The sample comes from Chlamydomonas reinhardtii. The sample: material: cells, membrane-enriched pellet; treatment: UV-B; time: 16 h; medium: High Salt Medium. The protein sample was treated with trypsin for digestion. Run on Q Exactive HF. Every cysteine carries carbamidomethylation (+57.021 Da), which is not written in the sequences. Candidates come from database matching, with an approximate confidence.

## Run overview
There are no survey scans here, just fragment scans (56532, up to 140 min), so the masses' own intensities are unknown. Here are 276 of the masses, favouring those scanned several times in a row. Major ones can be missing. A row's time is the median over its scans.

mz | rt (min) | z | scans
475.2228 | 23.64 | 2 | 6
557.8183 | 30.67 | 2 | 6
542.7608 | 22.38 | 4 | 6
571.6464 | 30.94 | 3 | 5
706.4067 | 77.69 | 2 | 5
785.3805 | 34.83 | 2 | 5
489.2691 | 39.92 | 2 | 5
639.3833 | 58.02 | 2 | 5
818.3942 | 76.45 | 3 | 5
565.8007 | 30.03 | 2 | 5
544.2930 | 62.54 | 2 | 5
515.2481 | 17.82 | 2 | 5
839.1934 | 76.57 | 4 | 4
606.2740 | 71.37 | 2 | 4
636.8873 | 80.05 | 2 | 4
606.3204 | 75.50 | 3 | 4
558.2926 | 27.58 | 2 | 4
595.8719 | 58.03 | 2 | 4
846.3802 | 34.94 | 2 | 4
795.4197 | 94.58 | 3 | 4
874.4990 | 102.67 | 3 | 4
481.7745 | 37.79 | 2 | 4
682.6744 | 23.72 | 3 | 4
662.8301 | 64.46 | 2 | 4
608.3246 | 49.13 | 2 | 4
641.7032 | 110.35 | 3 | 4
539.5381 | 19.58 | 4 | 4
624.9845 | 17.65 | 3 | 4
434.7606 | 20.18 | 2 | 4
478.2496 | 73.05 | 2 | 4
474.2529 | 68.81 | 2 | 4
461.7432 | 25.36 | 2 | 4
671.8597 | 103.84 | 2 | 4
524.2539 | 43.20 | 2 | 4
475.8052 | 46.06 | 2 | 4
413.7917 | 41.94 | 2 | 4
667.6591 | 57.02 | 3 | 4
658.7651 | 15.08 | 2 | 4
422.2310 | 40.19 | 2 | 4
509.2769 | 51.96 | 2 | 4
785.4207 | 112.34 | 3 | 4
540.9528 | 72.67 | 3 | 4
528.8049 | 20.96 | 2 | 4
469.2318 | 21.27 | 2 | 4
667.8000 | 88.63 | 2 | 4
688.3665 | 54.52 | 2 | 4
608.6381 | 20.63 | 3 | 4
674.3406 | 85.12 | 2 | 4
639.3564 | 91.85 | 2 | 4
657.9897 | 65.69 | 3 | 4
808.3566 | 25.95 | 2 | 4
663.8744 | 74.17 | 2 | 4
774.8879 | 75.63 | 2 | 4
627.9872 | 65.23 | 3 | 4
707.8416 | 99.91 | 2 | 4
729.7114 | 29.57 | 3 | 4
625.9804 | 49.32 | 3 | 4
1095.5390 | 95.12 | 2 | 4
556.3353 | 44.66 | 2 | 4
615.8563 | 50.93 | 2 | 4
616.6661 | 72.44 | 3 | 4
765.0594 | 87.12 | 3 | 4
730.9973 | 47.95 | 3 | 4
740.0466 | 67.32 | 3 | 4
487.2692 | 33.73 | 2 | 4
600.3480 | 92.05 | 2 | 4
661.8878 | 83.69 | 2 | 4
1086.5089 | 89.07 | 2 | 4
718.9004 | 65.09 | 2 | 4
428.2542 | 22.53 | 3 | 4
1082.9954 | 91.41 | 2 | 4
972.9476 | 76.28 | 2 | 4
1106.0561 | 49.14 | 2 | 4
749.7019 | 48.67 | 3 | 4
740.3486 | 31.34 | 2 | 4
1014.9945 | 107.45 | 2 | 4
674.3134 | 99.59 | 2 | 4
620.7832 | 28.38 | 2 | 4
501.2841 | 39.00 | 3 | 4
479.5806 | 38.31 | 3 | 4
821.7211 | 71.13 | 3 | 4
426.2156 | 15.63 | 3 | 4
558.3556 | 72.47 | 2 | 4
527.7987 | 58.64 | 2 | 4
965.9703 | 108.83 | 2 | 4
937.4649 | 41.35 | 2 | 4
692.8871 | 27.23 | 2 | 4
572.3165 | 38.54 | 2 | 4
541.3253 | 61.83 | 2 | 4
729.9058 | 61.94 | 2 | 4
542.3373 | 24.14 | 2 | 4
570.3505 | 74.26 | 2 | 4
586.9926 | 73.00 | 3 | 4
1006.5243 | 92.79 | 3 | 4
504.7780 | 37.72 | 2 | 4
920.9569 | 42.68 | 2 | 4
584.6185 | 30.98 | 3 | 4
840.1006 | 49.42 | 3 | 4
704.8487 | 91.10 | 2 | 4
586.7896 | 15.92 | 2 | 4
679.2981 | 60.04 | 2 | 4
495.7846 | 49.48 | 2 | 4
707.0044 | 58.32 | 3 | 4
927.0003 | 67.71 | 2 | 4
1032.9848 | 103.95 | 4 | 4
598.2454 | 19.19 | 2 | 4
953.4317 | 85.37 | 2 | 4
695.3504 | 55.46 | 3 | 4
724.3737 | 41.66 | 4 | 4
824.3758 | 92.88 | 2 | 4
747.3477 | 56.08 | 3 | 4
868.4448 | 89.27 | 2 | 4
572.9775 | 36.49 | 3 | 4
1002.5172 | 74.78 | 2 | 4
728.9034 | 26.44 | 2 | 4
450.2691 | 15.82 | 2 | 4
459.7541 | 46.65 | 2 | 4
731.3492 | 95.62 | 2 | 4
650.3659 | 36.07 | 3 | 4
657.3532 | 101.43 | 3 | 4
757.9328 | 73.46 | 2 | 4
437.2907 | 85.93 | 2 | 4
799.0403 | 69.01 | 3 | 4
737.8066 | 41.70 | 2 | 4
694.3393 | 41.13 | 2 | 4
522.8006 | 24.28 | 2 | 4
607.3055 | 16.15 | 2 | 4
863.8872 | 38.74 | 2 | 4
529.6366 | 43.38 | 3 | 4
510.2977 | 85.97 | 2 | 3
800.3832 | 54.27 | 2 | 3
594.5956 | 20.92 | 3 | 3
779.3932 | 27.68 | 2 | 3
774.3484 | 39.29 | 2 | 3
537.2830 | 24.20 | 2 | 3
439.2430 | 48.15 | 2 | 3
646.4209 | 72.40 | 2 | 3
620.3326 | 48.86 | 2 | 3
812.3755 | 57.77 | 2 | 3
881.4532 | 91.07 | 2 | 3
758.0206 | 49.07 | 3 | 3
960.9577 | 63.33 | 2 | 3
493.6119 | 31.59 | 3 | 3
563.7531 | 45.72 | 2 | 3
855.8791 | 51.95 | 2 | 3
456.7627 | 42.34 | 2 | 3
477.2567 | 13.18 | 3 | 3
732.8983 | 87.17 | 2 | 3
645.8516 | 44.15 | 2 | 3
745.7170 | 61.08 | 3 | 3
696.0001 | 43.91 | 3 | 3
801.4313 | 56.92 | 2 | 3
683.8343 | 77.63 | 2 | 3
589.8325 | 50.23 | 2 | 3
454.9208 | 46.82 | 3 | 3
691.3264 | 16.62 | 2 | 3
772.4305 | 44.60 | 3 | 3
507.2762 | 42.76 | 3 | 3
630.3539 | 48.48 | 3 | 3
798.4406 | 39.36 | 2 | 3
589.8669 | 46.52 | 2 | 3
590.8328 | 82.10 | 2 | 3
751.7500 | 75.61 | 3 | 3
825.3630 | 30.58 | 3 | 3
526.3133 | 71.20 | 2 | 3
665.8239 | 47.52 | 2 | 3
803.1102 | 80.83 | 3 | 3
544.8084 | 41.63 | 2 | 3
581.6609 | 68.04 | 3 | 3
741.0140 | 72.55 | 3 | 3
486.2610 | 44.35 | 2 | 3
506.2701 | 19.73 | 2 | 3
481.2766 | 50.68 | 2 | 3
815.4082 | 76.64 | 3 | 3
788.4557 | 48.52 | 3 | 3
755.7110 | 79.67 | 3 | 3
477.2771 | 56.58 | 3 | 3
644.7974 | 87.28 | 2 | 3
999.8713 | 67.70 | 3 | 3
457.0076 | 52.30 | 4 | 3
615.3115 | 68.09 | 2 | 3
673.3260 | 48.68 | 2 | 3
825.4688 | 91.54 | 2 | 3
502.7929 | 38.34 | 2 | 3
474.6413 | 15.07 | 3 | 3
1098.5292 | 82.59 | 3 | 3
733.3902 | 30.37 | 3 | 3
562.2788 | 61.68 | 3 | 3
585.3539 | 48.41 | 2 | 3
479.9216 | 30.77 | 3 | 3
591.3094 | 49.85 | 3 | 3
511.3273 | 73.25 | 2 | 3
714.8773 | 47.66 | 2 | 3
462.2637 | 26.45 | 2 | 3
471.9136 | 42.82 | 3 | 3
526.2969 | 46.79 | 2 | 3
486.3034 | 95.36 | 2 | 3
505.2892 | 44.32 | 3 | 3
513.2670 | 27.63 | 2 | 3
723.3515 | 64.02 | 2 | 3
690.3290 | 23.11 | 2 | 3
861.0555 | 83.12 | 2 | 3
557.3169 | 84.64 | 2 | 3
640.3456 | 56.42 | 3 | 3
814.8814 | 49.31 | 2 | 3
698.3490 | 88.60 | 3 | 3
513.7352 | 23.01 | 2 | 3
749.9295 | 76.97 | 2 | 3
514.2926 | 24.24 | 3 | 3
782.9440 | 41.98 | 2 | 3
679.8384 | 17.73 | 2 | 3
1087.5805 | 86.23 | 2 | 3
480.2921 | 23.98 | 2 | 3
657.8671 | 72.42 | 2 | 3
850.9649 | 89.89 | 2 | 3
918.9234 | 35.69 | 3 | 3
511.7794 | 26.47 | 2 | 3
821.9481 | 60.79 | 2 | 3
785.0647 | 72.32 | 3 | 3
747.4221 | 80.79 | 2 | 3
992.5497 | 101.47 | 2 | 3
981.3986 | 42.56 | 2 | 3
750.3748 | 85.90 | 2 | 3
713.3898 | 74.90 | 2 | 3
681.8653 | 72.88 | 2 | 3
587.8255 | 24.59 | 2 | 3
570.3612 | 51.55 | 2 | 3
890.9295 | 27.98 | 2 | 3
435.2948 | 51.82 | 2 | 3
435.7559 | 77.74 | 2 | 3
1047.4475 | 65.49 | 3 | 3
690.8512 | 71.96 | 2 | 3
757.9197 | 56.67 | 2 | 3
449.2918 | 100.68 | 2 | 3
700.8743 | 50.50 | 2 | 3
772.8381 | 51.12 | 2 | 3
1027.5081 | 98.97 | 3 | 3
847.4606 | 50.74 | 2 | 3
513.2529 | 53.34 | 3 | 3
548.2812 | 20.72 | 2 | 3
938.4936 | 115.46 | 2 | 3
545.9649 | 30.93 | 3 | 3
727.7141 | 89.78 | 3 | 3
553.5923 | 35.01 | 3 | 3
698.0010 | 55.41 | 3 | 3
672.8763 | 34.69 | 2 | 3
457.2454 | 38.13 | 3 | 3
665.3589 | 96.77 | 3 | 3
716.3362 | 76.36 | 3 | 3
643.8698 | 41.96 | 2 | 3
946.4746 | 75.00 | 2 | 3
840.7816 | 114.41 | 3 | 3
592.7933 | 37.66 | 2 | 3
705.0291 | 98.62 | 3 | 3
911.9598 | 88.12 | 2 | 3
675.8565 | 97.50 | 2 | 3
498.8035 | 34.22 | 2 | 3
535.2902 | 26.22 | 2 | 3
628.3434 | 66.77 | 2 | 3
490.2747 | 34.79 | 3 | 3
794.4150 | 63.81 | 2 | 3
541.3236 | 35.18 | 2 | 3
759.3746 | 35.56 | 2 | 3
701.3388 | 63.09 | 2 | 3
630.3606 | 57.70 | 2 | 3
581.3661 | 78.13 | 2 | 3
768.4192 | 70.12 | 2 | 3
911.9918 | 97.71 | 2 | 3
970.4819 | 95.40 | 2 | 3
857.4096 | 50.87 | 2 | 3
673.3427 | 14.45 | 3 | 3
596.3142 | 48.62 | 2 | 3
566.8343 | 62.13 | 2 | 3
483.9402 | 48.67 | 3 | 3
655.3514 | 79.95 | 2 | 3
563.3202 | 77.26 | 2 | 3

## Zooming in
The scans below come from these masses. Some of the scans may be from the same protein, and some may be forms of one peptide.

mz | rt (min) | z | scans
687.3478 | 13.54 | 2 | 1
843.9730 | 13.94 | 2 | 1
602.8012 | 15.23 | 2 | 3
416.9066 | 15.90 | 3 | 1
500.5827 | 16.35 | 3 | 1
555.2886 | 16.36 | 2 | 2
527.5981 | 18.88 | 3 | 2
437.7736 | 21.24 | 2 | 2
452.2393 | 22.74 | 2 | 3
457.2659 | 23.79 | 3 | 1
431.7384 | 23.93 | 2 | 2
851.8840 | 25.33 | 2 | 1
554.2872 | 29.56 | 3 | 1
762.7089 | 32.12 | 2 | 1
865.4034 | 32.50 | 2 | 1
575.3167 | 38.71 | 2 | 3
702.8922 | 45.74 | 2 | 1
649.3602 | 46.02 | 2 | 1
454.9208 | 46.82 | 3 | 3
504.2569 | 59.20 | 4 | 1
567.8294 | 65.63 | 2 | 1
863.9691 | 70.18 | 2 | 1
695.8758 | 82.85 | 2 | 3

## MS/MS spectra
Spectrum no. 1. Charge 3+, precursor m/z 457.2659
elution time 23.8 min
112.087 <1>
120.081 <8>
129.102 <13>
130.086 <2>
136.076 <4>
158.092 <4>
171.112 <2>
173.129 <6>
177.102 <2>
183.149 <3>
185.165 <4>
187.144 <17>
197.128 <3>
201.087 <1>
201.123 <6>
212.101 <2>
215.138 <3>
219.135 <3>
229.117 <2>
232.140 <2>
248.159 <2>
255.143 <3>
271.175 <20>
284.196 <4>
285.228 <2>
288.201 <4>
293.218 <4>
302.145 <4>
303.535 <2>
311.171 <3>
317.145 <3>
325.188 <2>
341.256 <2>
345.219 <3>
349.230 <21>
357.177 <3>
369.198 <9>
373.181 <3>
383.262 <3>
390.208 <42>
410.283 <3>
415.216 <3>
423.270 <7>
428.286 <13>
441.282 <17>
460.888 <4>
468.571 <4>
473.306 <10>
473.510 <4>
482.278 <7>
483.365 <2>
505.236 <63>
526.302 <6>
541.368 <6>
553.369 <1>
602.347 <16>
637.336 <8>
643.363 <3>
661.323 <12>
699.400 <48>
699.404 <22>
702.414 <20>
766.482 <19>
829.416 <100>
Ions assigned: 829.416 [y9] | 505.236 [y5] | 390.208 [y4] | 766.482 [b8] | 428.286 [internal SLKV] | 661.323 [y7] | 482.278 [b10-NH3 2+] | 201.123 [b2] | 173.129 [a2] | 541.368 [b5] | 526.302 [b11 2+] | 158.092 [y1-NH3] | 302.145 [y3-NH3] | 415.216 [y9 2+] | 373.181 [y4-NH3] | 197.128 [internal VP] | 341.256 [internal LKV] | 325.188 [internal VPAG] | 112.087 [R-NH3 immonium]
Peptide candidates:
1. ISLKVPAGVDAGSR: 99%

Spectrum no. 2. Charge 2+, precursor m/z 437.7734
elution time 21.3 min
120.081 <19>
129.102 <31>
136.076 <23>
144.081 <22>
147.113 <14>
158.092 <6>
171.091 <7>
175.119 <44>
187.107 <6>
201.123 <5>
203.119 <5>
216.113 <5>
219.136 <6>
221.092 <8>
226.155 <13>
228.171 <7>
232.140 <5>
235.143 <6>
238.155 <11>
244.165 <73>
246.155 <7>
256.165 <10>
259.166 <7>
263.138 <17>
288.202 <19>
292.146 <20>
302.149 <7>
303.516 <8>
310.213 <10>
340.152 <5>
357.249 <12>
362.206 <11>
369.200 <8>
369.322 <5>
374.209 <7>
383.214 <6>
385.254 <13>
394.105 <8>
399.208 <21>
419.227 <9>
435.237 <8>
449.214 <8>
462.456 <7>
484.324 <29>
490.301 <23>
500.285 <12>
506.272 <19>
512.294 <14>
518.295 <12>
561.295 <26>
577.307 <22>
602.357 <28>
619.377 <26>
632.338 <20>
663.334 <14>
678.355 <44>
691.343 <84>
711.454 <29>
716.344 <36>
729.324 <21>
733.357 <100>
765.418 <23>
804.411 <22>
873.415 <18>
Ions assigned: 244.165 [y2] | 129.102 [a1] | 602.357 [y5-NH3] | 619.377 [y5] | 490.301 [a4] | 136.076 [Y immonium] | 147.113 [y1] | 226.155 [y2-H2O] | 357.249 [y3] | 500.285 [b4-H2O] | 518.295 [b4] | 362.206 [internal VYV] | 238.155 [b2-H2O] | 256.165 [b2] | 310.213 [internal VLP] | 419.227 [b3] | 228.171 [a2]
Peptide candidates:
1. K[+27.9949]VYVLPK: 45%
2. [+27.9949]-KVYVLPK: 40%
3. other: 15%

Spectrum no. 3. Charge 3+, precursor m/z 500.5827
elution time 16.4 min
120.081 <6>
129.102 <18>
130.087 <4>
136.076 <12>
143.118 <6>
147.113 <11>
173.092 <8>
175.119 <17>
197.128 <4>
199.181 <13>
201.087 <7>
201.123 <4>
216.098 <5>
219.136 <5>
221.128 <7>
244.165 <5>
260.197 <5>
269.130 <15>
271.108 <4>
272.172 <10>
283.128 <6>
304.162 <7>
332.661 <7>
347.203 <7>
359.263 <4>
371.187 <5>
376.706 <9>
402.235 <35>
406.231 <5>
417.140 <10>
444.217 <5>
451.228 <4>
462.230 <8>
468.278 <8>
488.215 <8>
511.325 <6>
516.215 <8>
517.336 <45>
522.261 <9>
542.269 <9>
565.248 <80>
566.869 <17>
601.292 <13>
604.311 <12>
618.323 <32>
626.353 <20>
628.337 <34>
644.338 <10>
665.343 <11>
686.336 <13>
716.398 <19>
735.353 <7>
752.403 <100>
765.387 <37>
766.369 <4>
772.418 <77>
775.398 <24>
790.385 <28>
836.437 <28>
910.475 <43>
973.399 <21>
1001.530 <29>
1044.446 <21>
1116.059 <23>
Ions assigned: 565.248 [b5] | 765.387 [y7] | 618.323 [y6] | 836.437 [y8] | 175.119 [y1] | 601.292 [y6-NH3] | 462.230 [y4] | 347.203 [y3] | 735.353 [b7] | 332.661 [b6 2+] | 120.081 [F immonium] | 283.128 [b5 2+] | 444.217 [y4-H2O]
Peptide candidates:
1. [+27.9949]-AGRDHVAFGVDATR: 70%
2. other: 30%

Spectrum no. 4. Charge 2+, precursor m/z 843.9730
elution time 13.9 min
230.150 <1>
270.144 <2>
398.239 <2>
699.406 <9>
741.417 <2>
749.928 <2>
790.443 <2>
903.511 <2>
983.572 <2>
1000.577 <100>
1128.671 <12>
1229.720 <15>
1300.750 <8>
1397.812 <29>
Ions assigned: 1000.577 [y9] | 1397.812 [y13] | 1229.720 [y11] | 1128.671 [y10] | 699.406 [y13 2+] | 1300.750 [y12] | 903.511 [y8] | 398.239 [internal PATK] | 790.443 [y7] | 270.144 [internal TPA] | 749.928 [y14 2+] | 741.417 [y14-NH3 2+] | 230.150 [internal TK]
Peptide candidates:
1. TSTPATKPIVQTSSLR: 99%

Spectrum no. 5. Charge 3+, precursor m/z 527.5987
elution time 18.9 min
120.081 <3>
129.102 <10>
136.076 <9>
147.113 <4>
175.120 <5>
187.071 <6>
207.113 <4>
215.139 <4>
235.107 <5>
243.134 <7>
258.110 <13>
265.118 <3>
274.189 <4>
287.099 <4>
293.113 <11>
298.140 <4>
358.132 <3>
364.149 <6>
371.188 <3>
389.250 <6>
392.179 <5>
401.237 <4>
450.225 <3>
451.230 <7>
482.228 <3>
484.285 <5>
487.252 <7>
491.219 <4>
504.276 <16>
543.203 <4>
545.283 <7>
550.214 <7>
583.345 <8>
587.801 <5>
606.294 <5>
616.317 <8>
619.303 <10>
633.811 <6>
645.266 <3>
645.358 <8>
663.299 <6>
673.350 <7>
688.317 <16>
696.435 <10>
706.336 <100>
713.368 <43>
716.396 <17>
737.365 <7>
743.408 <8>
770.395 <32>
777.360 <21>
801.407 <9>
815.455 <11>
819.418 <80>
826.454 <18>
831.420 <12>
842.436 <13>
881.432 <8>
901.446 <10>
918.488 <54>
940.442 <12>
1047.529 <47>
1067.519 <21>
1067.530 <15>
Ions assigned: 706.336 [y6] | 819.418 [y7] | 918.488 [y8] | 1047.529 [y9] | 504.276 [y4] | 258.110 [internal GEA] | 293.113 [internal YE] | 129.102 [y1-H2O] | 619.303 [y5] | 801.407 [y7-H2O] | 136.076 [Y immonium] | 451.230 [y8-NH3 2+] | 487.252 [y4-NH3] | 389.250 [y3] | 187.071 [internal GE] | 663.299 [b6] | 364.149 [internal EAY] | 235.107 [internal AY] | 392.179 [internal YEV] | 207.113 [internal AY-CO] | 147.113 [y1] | 371.188 [b4] | 265.118 [internal YE-CO]
Peptide candidates:
1. IGEAYEVLSDDNKK: 99%

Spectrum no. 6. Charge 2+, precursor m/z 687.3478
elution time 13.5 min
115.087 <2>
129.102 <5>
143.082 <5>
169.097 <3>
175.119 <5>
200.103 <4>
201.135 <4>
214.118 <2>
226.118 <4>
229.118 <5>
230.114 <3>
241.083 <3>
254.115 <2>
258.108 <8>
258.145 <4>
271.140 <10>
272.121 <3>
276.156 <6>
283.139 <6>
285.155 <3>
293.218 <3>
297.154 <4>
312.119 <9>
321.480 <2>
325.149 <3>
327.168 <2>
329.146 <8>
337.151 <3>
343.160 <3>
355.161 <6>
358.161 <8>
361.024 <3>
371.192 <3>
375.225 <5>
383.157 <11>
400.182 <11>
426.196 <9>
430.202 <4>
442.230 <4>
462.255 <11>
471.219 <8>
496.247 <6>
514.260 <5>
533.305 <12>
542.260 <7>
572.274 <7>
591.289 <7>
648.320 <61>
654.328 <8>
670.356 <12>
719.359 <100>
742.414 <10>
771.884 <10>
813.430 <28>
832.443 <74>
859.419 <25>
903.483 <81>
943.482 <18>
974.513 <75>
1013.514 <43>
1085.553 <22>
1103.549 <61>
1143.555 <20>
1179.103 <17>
Ions assigned: 719.359 [y7] | 903.483 [y9] | 974.513 [y10] | 832.443 [y8] | 648.320 [y6] | 1103.549 [y11] | 1085.553 [y11-H2O] | 462.255 [y4] | 383.157 [b4-NH3] | 400.182 [b4] | 271.140 [b3] | 329.146 [internal AQE] | 258.108 [internal QE] | 471.219 [b5] | 591.289 [y5] | 542.260 [b6] | 276.156 [y2] | 129.102 [y1-H2O] | 229.118 [internal VE] | 375.225 [y3] | 514.260 [a6] | 143.082 [b2] | 258.145 [y2-H2O] | 200.103 [internal AQ] | 371.192 [internal LAGE] | 230.114 [internal QE-CO] | 115.087 [a2] | 254.115 [b3-NH3]
Peptide candidates:
1. AAQEAALAGESVEK: 99%

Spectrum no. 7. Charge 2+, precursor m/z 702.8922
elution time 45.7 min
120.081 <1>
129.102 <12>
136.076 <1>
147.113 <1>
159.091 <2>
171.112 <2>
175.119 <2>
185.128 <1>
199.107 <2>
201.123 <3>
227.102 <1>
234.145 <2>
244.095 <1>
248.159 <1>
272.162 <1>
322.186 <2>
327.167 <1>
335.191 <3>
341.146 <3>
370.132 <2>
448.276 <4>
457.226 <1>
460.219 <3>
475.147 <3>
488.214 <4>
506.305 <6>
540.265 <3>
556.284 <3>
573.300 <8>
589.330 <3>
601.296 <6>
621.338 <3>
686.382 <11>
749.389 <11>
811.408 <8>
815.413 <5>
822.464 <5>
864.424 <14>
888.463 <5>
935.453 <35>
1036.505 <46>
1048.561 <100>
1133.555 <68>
Ions assigned: 1048.561 [y9] | 129.102 [y1-H2O] | 601.296 [internal PENFL] | 822.464 [y7] | 448.276 [y4] | 488.214 [internal PENF] | 341.146 [internal PEN] | 201.123 [a2] | 335.191 [y3] | 234.145 [y2] | 147.113 [y1] | 120.081 [F immonium]
Peptide candidates:
1. DLKPENFLLTSK: 98%

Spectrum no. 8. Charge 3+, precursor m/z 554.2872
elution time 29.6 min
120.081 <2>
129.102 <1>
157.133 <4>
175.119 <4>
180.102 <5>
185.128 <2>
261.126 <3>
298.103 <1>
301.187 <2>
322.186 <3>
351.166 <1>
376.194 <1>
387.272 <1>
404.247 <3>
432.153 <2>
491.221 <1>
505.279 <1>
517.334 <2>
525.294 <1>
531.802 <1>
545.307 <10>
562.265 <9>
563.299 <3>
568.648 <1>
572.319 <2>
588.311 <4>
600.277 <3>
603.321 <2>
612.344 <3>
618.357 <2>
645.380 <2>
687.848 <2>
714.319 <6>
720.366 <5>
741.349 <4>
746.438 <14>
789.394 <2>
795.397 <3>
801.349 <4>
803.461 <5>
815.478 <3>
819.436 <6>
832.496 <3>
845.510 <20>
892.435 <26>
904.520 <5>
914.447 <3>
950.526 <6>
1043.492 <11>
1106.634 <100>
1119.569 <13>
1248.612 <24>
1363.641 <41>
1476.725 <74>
Ions assigned: 1476.725 [y12] | 1363.641 [y11] | 892.435 [y7] | 1248.612 [y10] | 1119.569 [y9] | 157.133 [a2] | 175.119 [y1] | 563.299 [y4] | 185.128 [b2]
Peptide candidates:
1. ALLDEARPTMPYQR: 99%
Probably mixed in: LM[+15.9949]VTQLGLSK [z=2] - 261.126 [b2] | 404.247 [y4] | 517.334 [y5] | 746.438 [y7] | 845.510 [y8]

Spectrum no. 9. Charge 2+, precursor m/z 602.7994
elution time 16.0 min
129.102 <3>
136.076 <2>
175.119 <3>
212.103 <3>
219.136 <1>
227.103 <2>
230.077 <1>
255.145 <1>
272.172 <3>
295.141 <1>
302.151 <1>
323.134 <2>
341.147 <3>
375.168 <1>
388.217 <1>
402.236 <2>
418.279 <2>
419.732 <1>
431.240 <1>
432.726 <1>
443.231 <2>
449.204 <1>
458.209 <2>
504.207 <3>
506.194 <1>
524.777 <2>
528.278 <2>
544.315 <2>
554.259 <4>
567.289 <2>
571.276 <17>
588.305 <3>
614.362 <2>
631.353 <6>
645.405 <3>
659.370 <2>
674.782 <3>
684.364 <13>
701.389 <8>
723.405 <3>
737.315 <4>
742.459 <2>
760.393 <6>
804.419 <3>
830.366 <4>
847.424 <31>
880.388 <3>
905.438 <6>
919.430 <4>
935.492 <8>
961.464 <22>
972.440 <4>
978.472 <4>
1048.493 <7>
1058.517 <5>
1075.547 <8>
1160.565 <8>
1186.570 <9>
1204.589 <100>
Ions assigned: 1204.589 [prec] | 847.424 [y6-NH3] | 961.464 [y7-NH3] | 571.276 [y4-NH3] | 684.364 [y5-NH3] | 701.389 [y5] | 1075.547 [y8] | 1058.517 [y8-NH3] | 341.147 [b3] | 175.119 [y1] | 588.305 [y4] | 272.172 [y2] | 504.207 [b4] | 136.076 [Y immonium] | 458.209 [b7-H2O 2+] | 323.134 [b3-H2O] | 227.103 [b2] | 432.726 [y6 2+] | 375.168 [internal PNY] | 255.145 [y2-NH3]
Peptide candidates:
1. [+27.9949]-TPNYICRPR: 90%

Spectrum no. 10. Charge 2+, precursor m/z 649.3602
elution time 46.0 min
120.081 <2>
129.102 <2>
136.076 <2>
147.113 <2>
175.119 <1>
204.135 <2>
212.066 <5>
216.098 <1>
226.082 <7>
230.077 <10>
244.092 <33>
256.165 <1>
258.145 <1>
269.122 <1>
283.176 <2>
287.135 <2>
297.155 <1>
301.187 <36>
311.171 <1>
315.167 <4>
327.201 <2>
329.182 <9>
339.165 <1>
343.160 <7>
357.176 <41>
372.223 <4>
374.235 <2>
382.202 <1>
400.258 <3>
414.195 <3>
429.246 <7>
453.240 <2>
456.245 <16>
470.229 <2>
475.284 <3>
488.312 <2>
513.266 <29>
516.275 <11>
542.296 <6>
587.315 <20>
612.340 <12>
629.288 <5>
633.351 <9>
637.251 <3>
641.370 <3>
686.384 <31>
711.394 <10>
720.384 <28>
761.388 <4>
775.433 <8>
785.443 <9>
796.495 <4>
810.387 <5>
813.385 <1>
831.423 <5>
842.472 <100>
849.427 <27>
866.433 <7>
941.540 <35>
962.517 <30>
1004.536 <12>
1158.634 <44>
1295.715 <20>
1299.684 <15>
Ions assigned: 842.472 [y10] | 357.176 [b4] | 301.187 [y3] | 941.540 [y11] | 244.092 [b3] | 686.384 [y8] | 513.266 [b6] | 587.315 [y7] | 456.245 [b5] | 612.340 [b7] | 516.275 [y6] | 329.182 [a4] | 429.246 [y5] | 226.082 [b3-H2O] | 315.167 [internal VASG] | 372.223 [y4] | 287.135 [internal ASGA] | 204.135 [y2] | 129.102 [y1-H2O] | 147.113 [y1] | 327.201 [internal GLVG] | 283.176 [y3-H2O] | 216.098 [a3] | 339.165 [b4-H2O] | 256.165 [internal VGV] | 258.145 [internal VAS]
Peptide candidates:
1. [+27.9949]-GTGLVGVVASGAPGK: 90%

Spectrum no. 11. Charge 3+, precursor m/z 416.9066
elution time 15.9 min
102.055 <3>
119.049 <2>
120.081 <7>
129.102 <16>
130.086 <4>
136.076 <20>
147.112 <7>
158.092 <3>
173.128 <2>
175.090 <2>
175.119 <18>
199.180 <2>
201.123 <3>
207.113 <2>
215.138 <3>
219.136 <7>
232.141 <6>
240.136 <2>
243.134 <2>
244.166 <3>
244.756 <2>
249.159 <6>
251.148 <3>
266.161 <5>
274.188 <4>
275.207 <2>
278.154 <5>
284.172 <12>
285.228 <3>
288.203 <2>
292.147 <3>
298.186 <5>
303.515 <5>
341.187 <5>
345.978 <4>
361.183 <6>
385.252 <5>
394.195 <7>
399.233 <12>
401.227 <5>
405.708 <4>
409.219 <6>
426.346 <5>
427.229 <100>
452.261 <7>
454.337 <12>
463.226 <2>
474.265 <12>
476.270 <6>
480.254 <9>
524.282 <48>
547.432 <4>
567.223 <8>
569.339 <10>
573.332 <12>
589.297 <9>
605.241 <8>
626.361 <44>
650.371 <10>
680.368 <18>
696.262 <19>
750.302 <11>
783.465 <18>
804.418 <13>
Ions assigned: 427.229 [b3] | 524.282 [b4] | 626.361 [y6] | 680.368 [b6] | 129.102 [y1-H2O] | 399.233 [a3] | 284.172 [y2] | 474.265 [b9-H2O 2+] | 569.339 [y5] | 147.112 [y1] | 409.219 [b3-H2O] | 476.270 [y9 2+] | 266.161 [y2-H2O] | 298.186 [b2] | 130.086 [y1-NH3] | 215.138 [internal TL] | 251.148 [internal LH] | 102.055 [E immonium] | 243.134 [internal LE]
Peptide candidates:
1. [+27.9949]-RLEPVGATLHK: 80%
2. other: 20%

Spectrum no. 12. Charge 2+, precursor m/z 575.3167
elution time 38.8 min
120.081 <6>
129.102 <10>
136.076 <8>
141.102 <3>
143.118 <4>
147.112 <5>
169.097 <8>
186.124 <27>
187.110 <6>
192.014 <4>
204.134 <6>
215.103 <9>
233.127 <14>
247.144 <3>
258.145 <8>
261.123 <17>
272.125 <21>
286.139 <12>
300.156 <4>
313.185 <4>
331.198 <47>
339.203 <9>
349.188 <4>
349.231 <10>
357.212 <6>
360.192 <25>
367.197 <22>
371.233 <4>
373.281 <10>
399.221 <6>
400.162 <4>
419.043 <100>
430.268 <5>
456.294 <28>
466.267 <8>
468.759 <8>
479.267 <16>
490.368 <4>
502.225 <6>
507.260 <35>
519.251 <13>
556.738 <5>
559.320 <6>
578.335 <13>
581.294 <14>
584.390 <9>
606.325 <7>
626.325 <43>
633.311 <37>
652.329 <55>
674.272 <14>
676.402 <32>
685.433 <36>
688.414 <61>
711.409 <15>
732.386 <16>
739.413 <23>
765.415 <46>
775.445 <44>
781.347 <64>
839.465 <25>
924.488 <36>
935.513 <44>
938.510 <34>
Ions assigned: 652.329 [y6] | 765.415 [y7] | 935.513 [y9] | 186.124 [y2-H2O] | 367.197 [y3] | 272.125 [b3] | 581.294 [y5] | 129.102 [y1-H2O] | 215.103 [b2] | 136.076 [Y immonium] | 466.267 [y4] | 187.110 [a2] | 204.134 [y2] | 147.112 [y1] | 349.188 [y3-H2O]
Peptide candidates:
1. VDGLIADVYGK: 90%

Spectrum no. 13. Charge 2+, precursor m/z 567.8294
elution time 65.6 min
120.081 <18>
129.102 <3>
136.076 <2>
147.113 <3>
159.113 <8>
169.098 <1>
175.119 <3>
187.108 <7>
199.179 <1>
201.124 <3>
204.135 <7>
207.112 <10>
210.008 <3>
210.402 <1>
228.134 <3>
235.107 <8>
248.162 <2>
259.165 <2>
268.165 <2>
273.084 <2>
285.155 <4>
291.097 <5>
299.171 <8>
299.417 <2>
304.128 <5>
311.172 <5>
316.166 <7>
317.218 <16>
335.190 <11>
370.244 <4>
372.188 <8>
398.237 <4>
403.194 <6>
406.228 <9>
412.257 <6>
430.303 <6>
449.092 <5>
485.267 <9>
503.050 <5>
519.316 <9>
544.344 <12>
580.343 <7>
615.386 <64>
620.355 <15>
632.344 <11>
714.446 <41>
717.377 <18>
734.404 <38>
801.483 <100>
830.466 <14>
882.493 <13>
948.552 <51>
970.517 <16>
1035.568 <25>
Ions assigned: 801.483 [y8] | 615.386 [y6] | 948.552 [y9] | 714.446 [y7] | 120.081 [F immonium] | 317.218 [y3] | 544.344 [y5] | 207.112 [internal SF-CO] | 159.113 [a2] | 372.188 [internal SVAN] | 299.171 [internal ANI] | 235.107 [internal SF] | 316.166 [b3-H2O] | 187.108 [b2] | 204.135 [y2] | 430.303 [y4] | 403.194 [b4-H2O] | 412.257 [internal ANIL] | 285.155 [internal VAN] | 398.237 [internal VANI] | 147.113 [y1] | 129.102 [y1-H2O] | 228.134 [internal NI] | 169.098 [b2-H2O]
Peptide candidates:
1. VSFSVANILGK: 99%

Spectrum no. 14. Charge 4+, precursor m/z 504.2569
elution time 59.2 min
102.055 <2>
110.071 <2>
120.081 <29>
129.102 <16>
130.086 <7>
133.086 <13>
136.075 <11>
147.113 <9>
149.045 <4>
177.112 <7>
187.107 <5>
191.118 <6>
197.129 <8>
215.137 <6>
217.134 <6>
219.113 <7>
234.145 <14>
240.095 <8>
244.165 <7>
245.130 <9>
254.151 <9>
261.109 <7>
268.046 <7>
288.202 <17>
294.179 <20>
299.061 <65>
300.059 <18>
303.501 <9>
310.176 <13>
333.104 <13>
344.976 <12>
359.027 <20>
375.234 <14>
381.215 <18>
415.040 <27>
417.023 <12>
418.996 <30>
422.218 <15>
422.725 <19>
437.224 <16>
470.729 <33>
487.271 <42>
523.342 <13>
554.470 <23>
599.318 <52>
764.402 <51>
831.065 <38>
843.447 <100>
Ions assigned: 843.447 [y7] | 599.318 [y5] | 470.729 [b8-H2O 2+] | 120.081 [F immonium] | 381.215 [y3] | 129.102 [y1-H2O] | 422.218 [y7 2+] | 310.176 [y2] | 136.075 [Y immonium] | 147.113 [y1] | 130.086 [y1-NH3] | 102.055 [E immonium] | 110.071 [H immonium]
Peptide candidates:
1. KEHEVFTSVNPFAFAYK: 90%

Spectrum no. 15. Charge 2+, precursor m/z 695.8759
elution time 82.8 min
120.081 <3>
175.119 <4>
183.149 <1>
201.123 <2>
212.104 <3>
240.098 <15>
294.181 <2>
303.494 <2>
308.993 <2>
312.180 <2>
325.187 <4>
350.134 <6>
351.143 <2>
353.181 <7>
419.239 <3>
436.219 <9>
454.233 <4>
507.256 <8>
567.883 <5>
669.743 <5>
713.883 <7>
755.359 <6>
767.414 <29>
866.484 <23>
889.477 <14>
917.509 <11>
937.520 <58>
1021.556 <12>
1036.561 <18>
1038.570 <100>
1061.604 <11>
Ions assigned: 1038.570 [y9] | 937.520 [y8] | 767.414 [y6] | 866.484 [y7] | 240.098 [b2] | 436.219 [b4-H2O] | 507.256 [b5-H2O] | 353.181 [b3] | 175.119 [y1] | 454.233 [b4] | 325.187 [a3] | 212.104 [a2] | 312.180 [y2]
Peptide candidates:
1. [+27.9949]-NPLTAVNEVLHR: 85%
2. other: 15%

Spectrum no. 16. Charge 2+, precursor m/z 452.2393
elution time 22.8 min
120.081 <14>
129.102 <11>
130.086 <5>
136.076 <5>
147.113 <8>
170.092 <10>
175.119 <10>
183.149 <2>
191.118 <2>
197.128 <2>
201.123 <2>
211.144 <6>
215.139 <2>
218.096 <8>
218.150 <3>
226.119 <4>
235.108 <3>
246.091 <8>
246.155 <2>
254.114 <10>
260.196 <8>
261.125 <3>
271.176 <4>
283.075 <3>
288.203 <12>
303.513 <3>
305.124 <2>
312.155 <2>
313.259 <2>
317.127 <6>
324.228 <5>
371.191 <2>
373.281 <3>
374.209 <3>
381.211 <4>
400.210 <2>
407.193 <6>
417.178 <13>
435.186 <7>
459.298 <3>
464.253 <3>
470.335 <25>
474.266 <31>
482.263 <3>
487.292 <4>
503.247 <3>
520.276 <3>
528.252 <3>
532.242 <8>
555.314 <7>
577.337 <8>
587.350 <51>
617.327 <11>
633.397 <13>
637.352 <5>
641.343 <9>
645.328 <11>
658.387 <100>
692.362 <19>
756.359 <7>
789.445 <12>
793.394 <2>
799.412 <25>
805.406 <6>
Ions assigned: 658.387 [y6] | 587.350 [y5] | 474.266 [y4] | 288.203 [y2] | 175.119 [y1] | 246.091 [b2] | 218.096 [a2] | 317.127 [b3] | 271.176 [y2-NH3] | 371.191 [internal ALGE]
Peptide candidates:
1. NMALGELR: 98%

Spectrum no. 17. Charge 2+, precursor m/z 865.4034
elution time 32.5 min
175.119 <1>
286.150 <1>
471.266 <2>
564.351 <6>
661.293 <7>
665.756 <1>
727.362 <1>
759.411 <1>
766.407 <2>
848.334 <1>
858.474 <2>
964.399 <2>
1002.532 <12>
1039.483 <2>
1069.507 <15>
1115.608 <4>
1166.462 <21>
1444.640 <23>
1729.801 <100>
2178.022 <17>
Ions assigned: 1729.801 [prec] | 1444.640 [y12] | 1166.462 [b10] | 1069.507 [y9] | 661.293 [b5] | 564.351 [y4] | 766.407 [y6] | 964.399 [b8] | 286.150 [b2] | 175.119 [y1]
Peptide candidates:
1. [+27.9949]-TRPYDSSESDYLIR: 35%
2. other: 65%

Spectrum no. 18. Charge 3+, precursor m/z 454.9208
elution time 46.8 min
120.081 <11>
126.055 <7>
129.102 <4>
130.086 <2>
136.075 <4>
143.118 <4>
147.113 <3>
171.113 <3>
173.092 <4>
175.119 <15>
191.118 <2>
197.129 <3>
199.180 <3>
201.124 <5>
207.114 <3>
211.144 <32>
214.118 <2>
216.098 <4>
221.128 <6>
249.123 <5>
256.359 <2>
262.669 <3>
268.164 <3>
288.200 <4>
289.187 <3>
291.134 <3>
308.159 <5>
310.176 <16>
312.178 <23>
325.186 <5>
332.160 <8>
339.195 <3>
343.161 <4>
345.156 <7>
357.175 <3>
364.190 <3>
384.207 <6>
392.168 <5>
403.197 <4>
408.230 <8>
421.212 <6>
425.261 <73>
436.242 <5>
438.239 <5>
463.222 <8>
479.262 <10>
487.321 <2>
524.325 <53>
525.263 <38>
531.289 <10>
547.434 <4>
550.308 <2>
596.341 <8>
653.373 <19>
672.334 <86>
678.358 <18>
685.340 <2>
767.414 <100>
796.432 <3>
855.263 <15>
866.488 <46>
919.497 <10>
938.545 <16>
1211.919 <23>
Relative to scan 15, this peptide measures about 28.00 Da lighter. Recurring here: scan 15's y1, y2, y6 and y7. Shifted by that mass: scan 15's b3 to 325.186.
Ions assigned: 767.414 [y6] | 425.261 [y3] | 524.325 [y4] | 866.488 [y7] | 211.144 [internal PL] | 312.178 [y2] | 653.373 [y5] | 175.119 [y1] | 479.262 [b5-H2O] | 596.341 [b6] | 384.207 [y6 2+] | 308.159 [b3-NH3] | 325.186 [b3] | 143.118 [internal AV-CO] | 173.092 [internal TA] | 343.161 [internal VNE] | 262.669 [y4 2+] | 171.113 [internal AV] | 214.118 [internal VN]
Peptide candidates:
1. NPLTAVNEVLHR: 99%

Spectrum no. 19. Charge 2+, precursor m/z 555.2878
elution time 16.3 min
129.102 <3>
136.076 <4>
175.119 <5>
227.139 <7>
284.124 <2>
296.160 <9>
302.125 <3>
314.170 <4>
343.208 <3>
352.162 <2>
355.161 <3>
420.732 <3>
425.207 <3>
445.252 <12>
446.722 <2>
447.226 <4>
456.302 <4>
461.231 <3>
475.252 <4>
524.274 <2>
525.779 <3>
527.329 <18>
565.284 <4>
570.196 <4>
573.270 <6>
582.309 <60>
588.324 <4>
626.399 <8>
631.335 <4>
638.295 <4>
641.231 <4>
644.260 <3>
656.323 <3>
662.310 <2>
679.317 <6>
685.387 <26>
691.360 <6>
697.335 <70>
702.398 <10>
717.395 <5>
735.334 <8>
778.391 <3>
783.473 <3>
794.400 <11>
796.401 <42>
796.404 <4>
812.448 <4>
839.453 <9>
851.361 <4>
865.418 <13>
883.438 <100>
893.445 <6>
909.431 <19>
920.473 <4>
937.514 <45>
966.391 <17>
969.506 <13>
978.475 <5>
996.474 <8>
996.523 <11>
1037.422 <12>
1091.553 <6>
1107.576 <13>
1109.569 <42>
Ions assigned: 883.438 [y8] | 697.335 [y6] | 582.309 [y5] | 1109.569 [prec] | 865.418 [y8-H2O] | 445.252 [y4] | 996.523 [y9] | 296.160 [b3-H2O] | 227.139 [b2] | 175.119 [y1] | 314.170 [b3] | 565.284 [y5-NH3] | 796.404 [y7] | 778.391 [y7-H2O] | 352.162 [internal VDH]
Peptide candidates:
1. [+42.0106]-ALSVDHVNGR: 99%

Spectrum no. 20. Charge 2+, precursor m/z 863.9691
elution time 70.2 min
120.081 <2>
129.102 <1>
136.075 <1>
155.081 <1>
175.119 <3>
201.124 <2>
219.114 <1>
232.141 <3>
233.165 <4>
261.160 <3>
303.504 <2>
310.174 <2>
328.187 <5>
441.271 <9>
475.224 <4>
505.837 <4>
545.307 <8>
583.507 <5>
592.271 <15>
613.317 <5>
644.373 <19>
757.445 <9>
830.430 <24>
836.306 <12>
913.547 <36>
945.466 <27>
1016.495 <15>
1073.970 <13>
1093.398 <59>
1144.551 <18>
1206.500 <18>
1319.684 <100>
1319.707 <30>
Ions assigned: 913.547 [y9] | 1319.707 [y13] | 644.373 [y6] | 545.307 [y5] | 233.165 [a2] | 261.160 [b2] | 232.141 [y2] | 175.119 [y1] | 120.081 [F immonium]
Peptide candidates:
1. FIFPDGHGVIVLAEGR: 99%

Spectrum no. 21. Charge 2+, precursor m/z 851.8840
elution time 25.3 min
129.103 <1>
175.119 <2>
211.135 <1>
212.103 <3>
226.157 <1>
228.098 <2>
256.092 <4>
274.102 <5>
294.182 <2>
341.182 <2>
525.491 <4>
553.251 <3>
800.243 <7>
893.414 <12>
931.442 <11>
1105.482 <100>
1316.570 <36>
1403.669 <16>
Ions assigned: 1105.482 [y10] | 1316.570 [y12] | 893.414 [y8] | 274.102 [b3] | 256.092 [b3-H2O] | 553.251 [y10 2+] | 212.103 [internal PN] | 294.182 [y2] | 129.103 [y1-H2O]
Peptide candidates:
1. DGTLPNPDSTD[-18.0106]NAEFK: 20%
2. DGTLPNPDS[-18.0106]TDNAEFK: 5%
3. other: 75%

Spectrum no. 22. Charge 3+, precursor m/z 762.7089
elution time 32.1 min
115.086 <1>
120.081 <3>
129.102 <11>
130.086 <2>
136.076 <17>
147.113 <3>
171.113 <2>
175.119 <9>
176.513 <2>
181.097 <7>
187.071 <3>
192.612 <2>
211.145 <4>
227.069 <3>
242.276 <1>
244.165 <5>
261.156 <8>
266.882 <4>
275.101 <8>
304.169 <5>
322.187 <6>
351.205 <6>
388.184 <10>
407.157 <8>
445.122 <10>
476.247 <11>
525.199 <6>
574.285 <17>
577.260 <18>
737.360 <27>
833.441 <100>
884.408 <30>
Ions assigned: no assignments
Peptide candidates: unidentified

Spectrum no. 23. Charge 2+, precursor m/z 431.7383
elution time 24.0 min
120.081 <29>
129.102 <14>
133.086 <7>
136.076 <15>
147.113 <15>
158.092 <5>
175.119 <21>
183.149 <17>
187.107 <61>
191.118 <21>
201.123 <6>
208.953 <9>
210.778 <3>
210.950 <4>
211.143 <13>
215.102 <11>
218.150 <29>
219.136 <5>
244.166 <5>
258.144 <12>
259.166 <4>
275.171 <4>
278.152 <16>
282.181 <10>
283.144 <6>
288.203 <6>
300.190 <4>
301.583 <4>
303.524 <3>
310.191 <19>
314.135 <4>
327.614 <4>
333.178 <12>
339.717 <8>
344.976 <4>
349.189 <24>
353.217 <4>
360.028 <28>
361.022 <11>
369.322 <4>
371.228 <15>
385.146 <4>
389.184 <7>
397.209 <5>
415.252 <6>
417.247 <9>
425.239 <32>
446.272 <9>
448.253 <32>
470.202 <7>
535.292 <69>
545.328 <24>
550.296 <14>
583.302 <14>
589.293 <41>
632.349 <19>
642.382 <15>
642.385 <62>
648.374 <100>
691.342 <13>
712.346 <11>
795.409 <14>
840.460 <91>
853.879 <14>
Ions assigned: 648.374 [y6] | 535.292 [y5] | 187.107 [a2] | 448.253 [y4] | 349.189 [y3] | 278.152 [y2] | 371.228 [internal ISVA] | 147.113 [y1] | 129.102 [y1-H2O] | 258.144 [internal SVA] | 215.102 [b2] | 389.184 [internal SVAM] | 397.209 [b4-H2O] | 300.190 [a3]
Peptide candidates:
1. DVISVAMK: 99%

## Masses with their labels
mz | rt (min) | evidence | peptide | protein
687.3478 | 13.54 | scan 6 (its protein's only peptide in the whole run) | AAQEAALAGESVEK | SUI1 domain-containing protein (A0A2K3DLH8) (rests on one peptide)
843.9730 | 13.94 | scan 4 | TSTPATKPIVQTSSLR | Uncharacterized protein (A8IKI9)
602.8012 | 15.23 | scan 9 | [+27.9949]-TPNYICRPR | rps4
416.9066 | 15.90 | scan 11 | [+27.9949]-RLEPVGATLHK (uncertain) | Reticulon-like protein (A8JAH1), if the peptide is right
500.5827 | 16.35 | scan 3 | [+27.9949]-AGRDHVAFGVDATR (uncertain) | Uncharacterized protein (A8IKI9), if the peptide is right
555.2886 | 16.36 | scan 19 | [+42.0106]-ALSVDHVNGR | Adenosylhomocysteinase (A8IXE0)
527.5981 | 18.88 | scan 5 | IGEAYEVLSDDNKK | CDJ1
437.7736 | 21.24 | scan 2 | K[+27.9949]VYVLPK (site uncertain) | Adenosylhomocysteinase (A8IXE0)
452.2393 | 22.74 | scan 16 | NMALGELR | Uncharacterized protein (A8IKI9)
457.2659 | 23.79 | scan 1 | ISLKVPAGVDAGSR | CDJ1
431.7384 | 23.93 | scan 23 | DVISVAMK | rps4
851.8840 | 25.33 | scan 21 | DGTLPNPDSTD[-18.0106]NAEFK (only a guess) | Adenosylhomocysteinase (A8IXE0), if the peptide is right
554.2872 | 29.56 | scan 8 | ALLDEARPTMPYQR | Uncharacterized protein (A8IKI9)
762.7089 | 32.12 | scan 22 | unknown | -
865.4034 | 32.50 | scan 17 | [+27.9949]-TRPYDSSESDYLIR (only a guess) | rps4, if the peptide is right
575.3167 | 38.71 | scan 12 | VDGLIADVYGK | Reticulon-like protein (A8JAH1)
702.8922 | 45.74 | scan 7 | DLKPENFLLTSK | CrCDPK1
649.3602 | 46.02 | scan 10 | [+27.9949]-GTGLVGVVASGAPGK | Uncharacterized protein (A8IKI9)
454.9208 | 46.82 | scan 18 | NPLTAVNEVLHR | Uncharacterized protein (A8IKI9)
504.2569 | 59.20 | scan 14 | KEHEVFTSVNPFAFAYK | Uncharacterized protein (A8IKI9)
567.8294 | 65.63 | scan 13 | VSFSVANILGK | CrCDPK1
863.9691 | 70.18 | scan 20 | FIFPDGHGVIVLAEGR | Adenosylhomocysteinase (A8IXE0)
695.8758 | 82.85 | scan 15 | [+27.9949]-NPLTAVNEVLHR | Uncharacterized protein (A8IKI9)

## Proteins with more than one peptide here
- Scans 1 and 5: 2 peptides of Chloroplast DnaJ-like protein 1 (CDJ1, Q66YD3). These scans cover residues 92-105 and 271-284 of its 418 residues.
- Scans 2, 19 and 20: 3 peptides of Adenosylhomocysteinase (CHLRE_03g204250v5, A8IXE0). These scans cover residues 2-11, 377-392 and 433-439 of its 483 residues. Scan 21 may belong here too.
- Scans 4, 8, 10, 14, 15, 16 and 18: 6 peptides of Uncharacterized protein (CHLRE_12g509750v5, A8IKI9). These scans cover residues 66-81, 205-216, 330-375 and 404-411 of its 485 residues. Scan 3 may belong here too.
- Scans 7 and 13: 2 peptides of Calcium-dependent protein kinase (CrCDPK1, A8IHF4). These scans cover residues 6-16 and 151-162 of its 484 residues.
- Scans 9 and 23: 2 peptides of Small ribosomal subunit protein uS4c (rps4, P48270). These scans cover residues 155-162 and 227-235 of its 257 residues. Scan 17 may belong here too.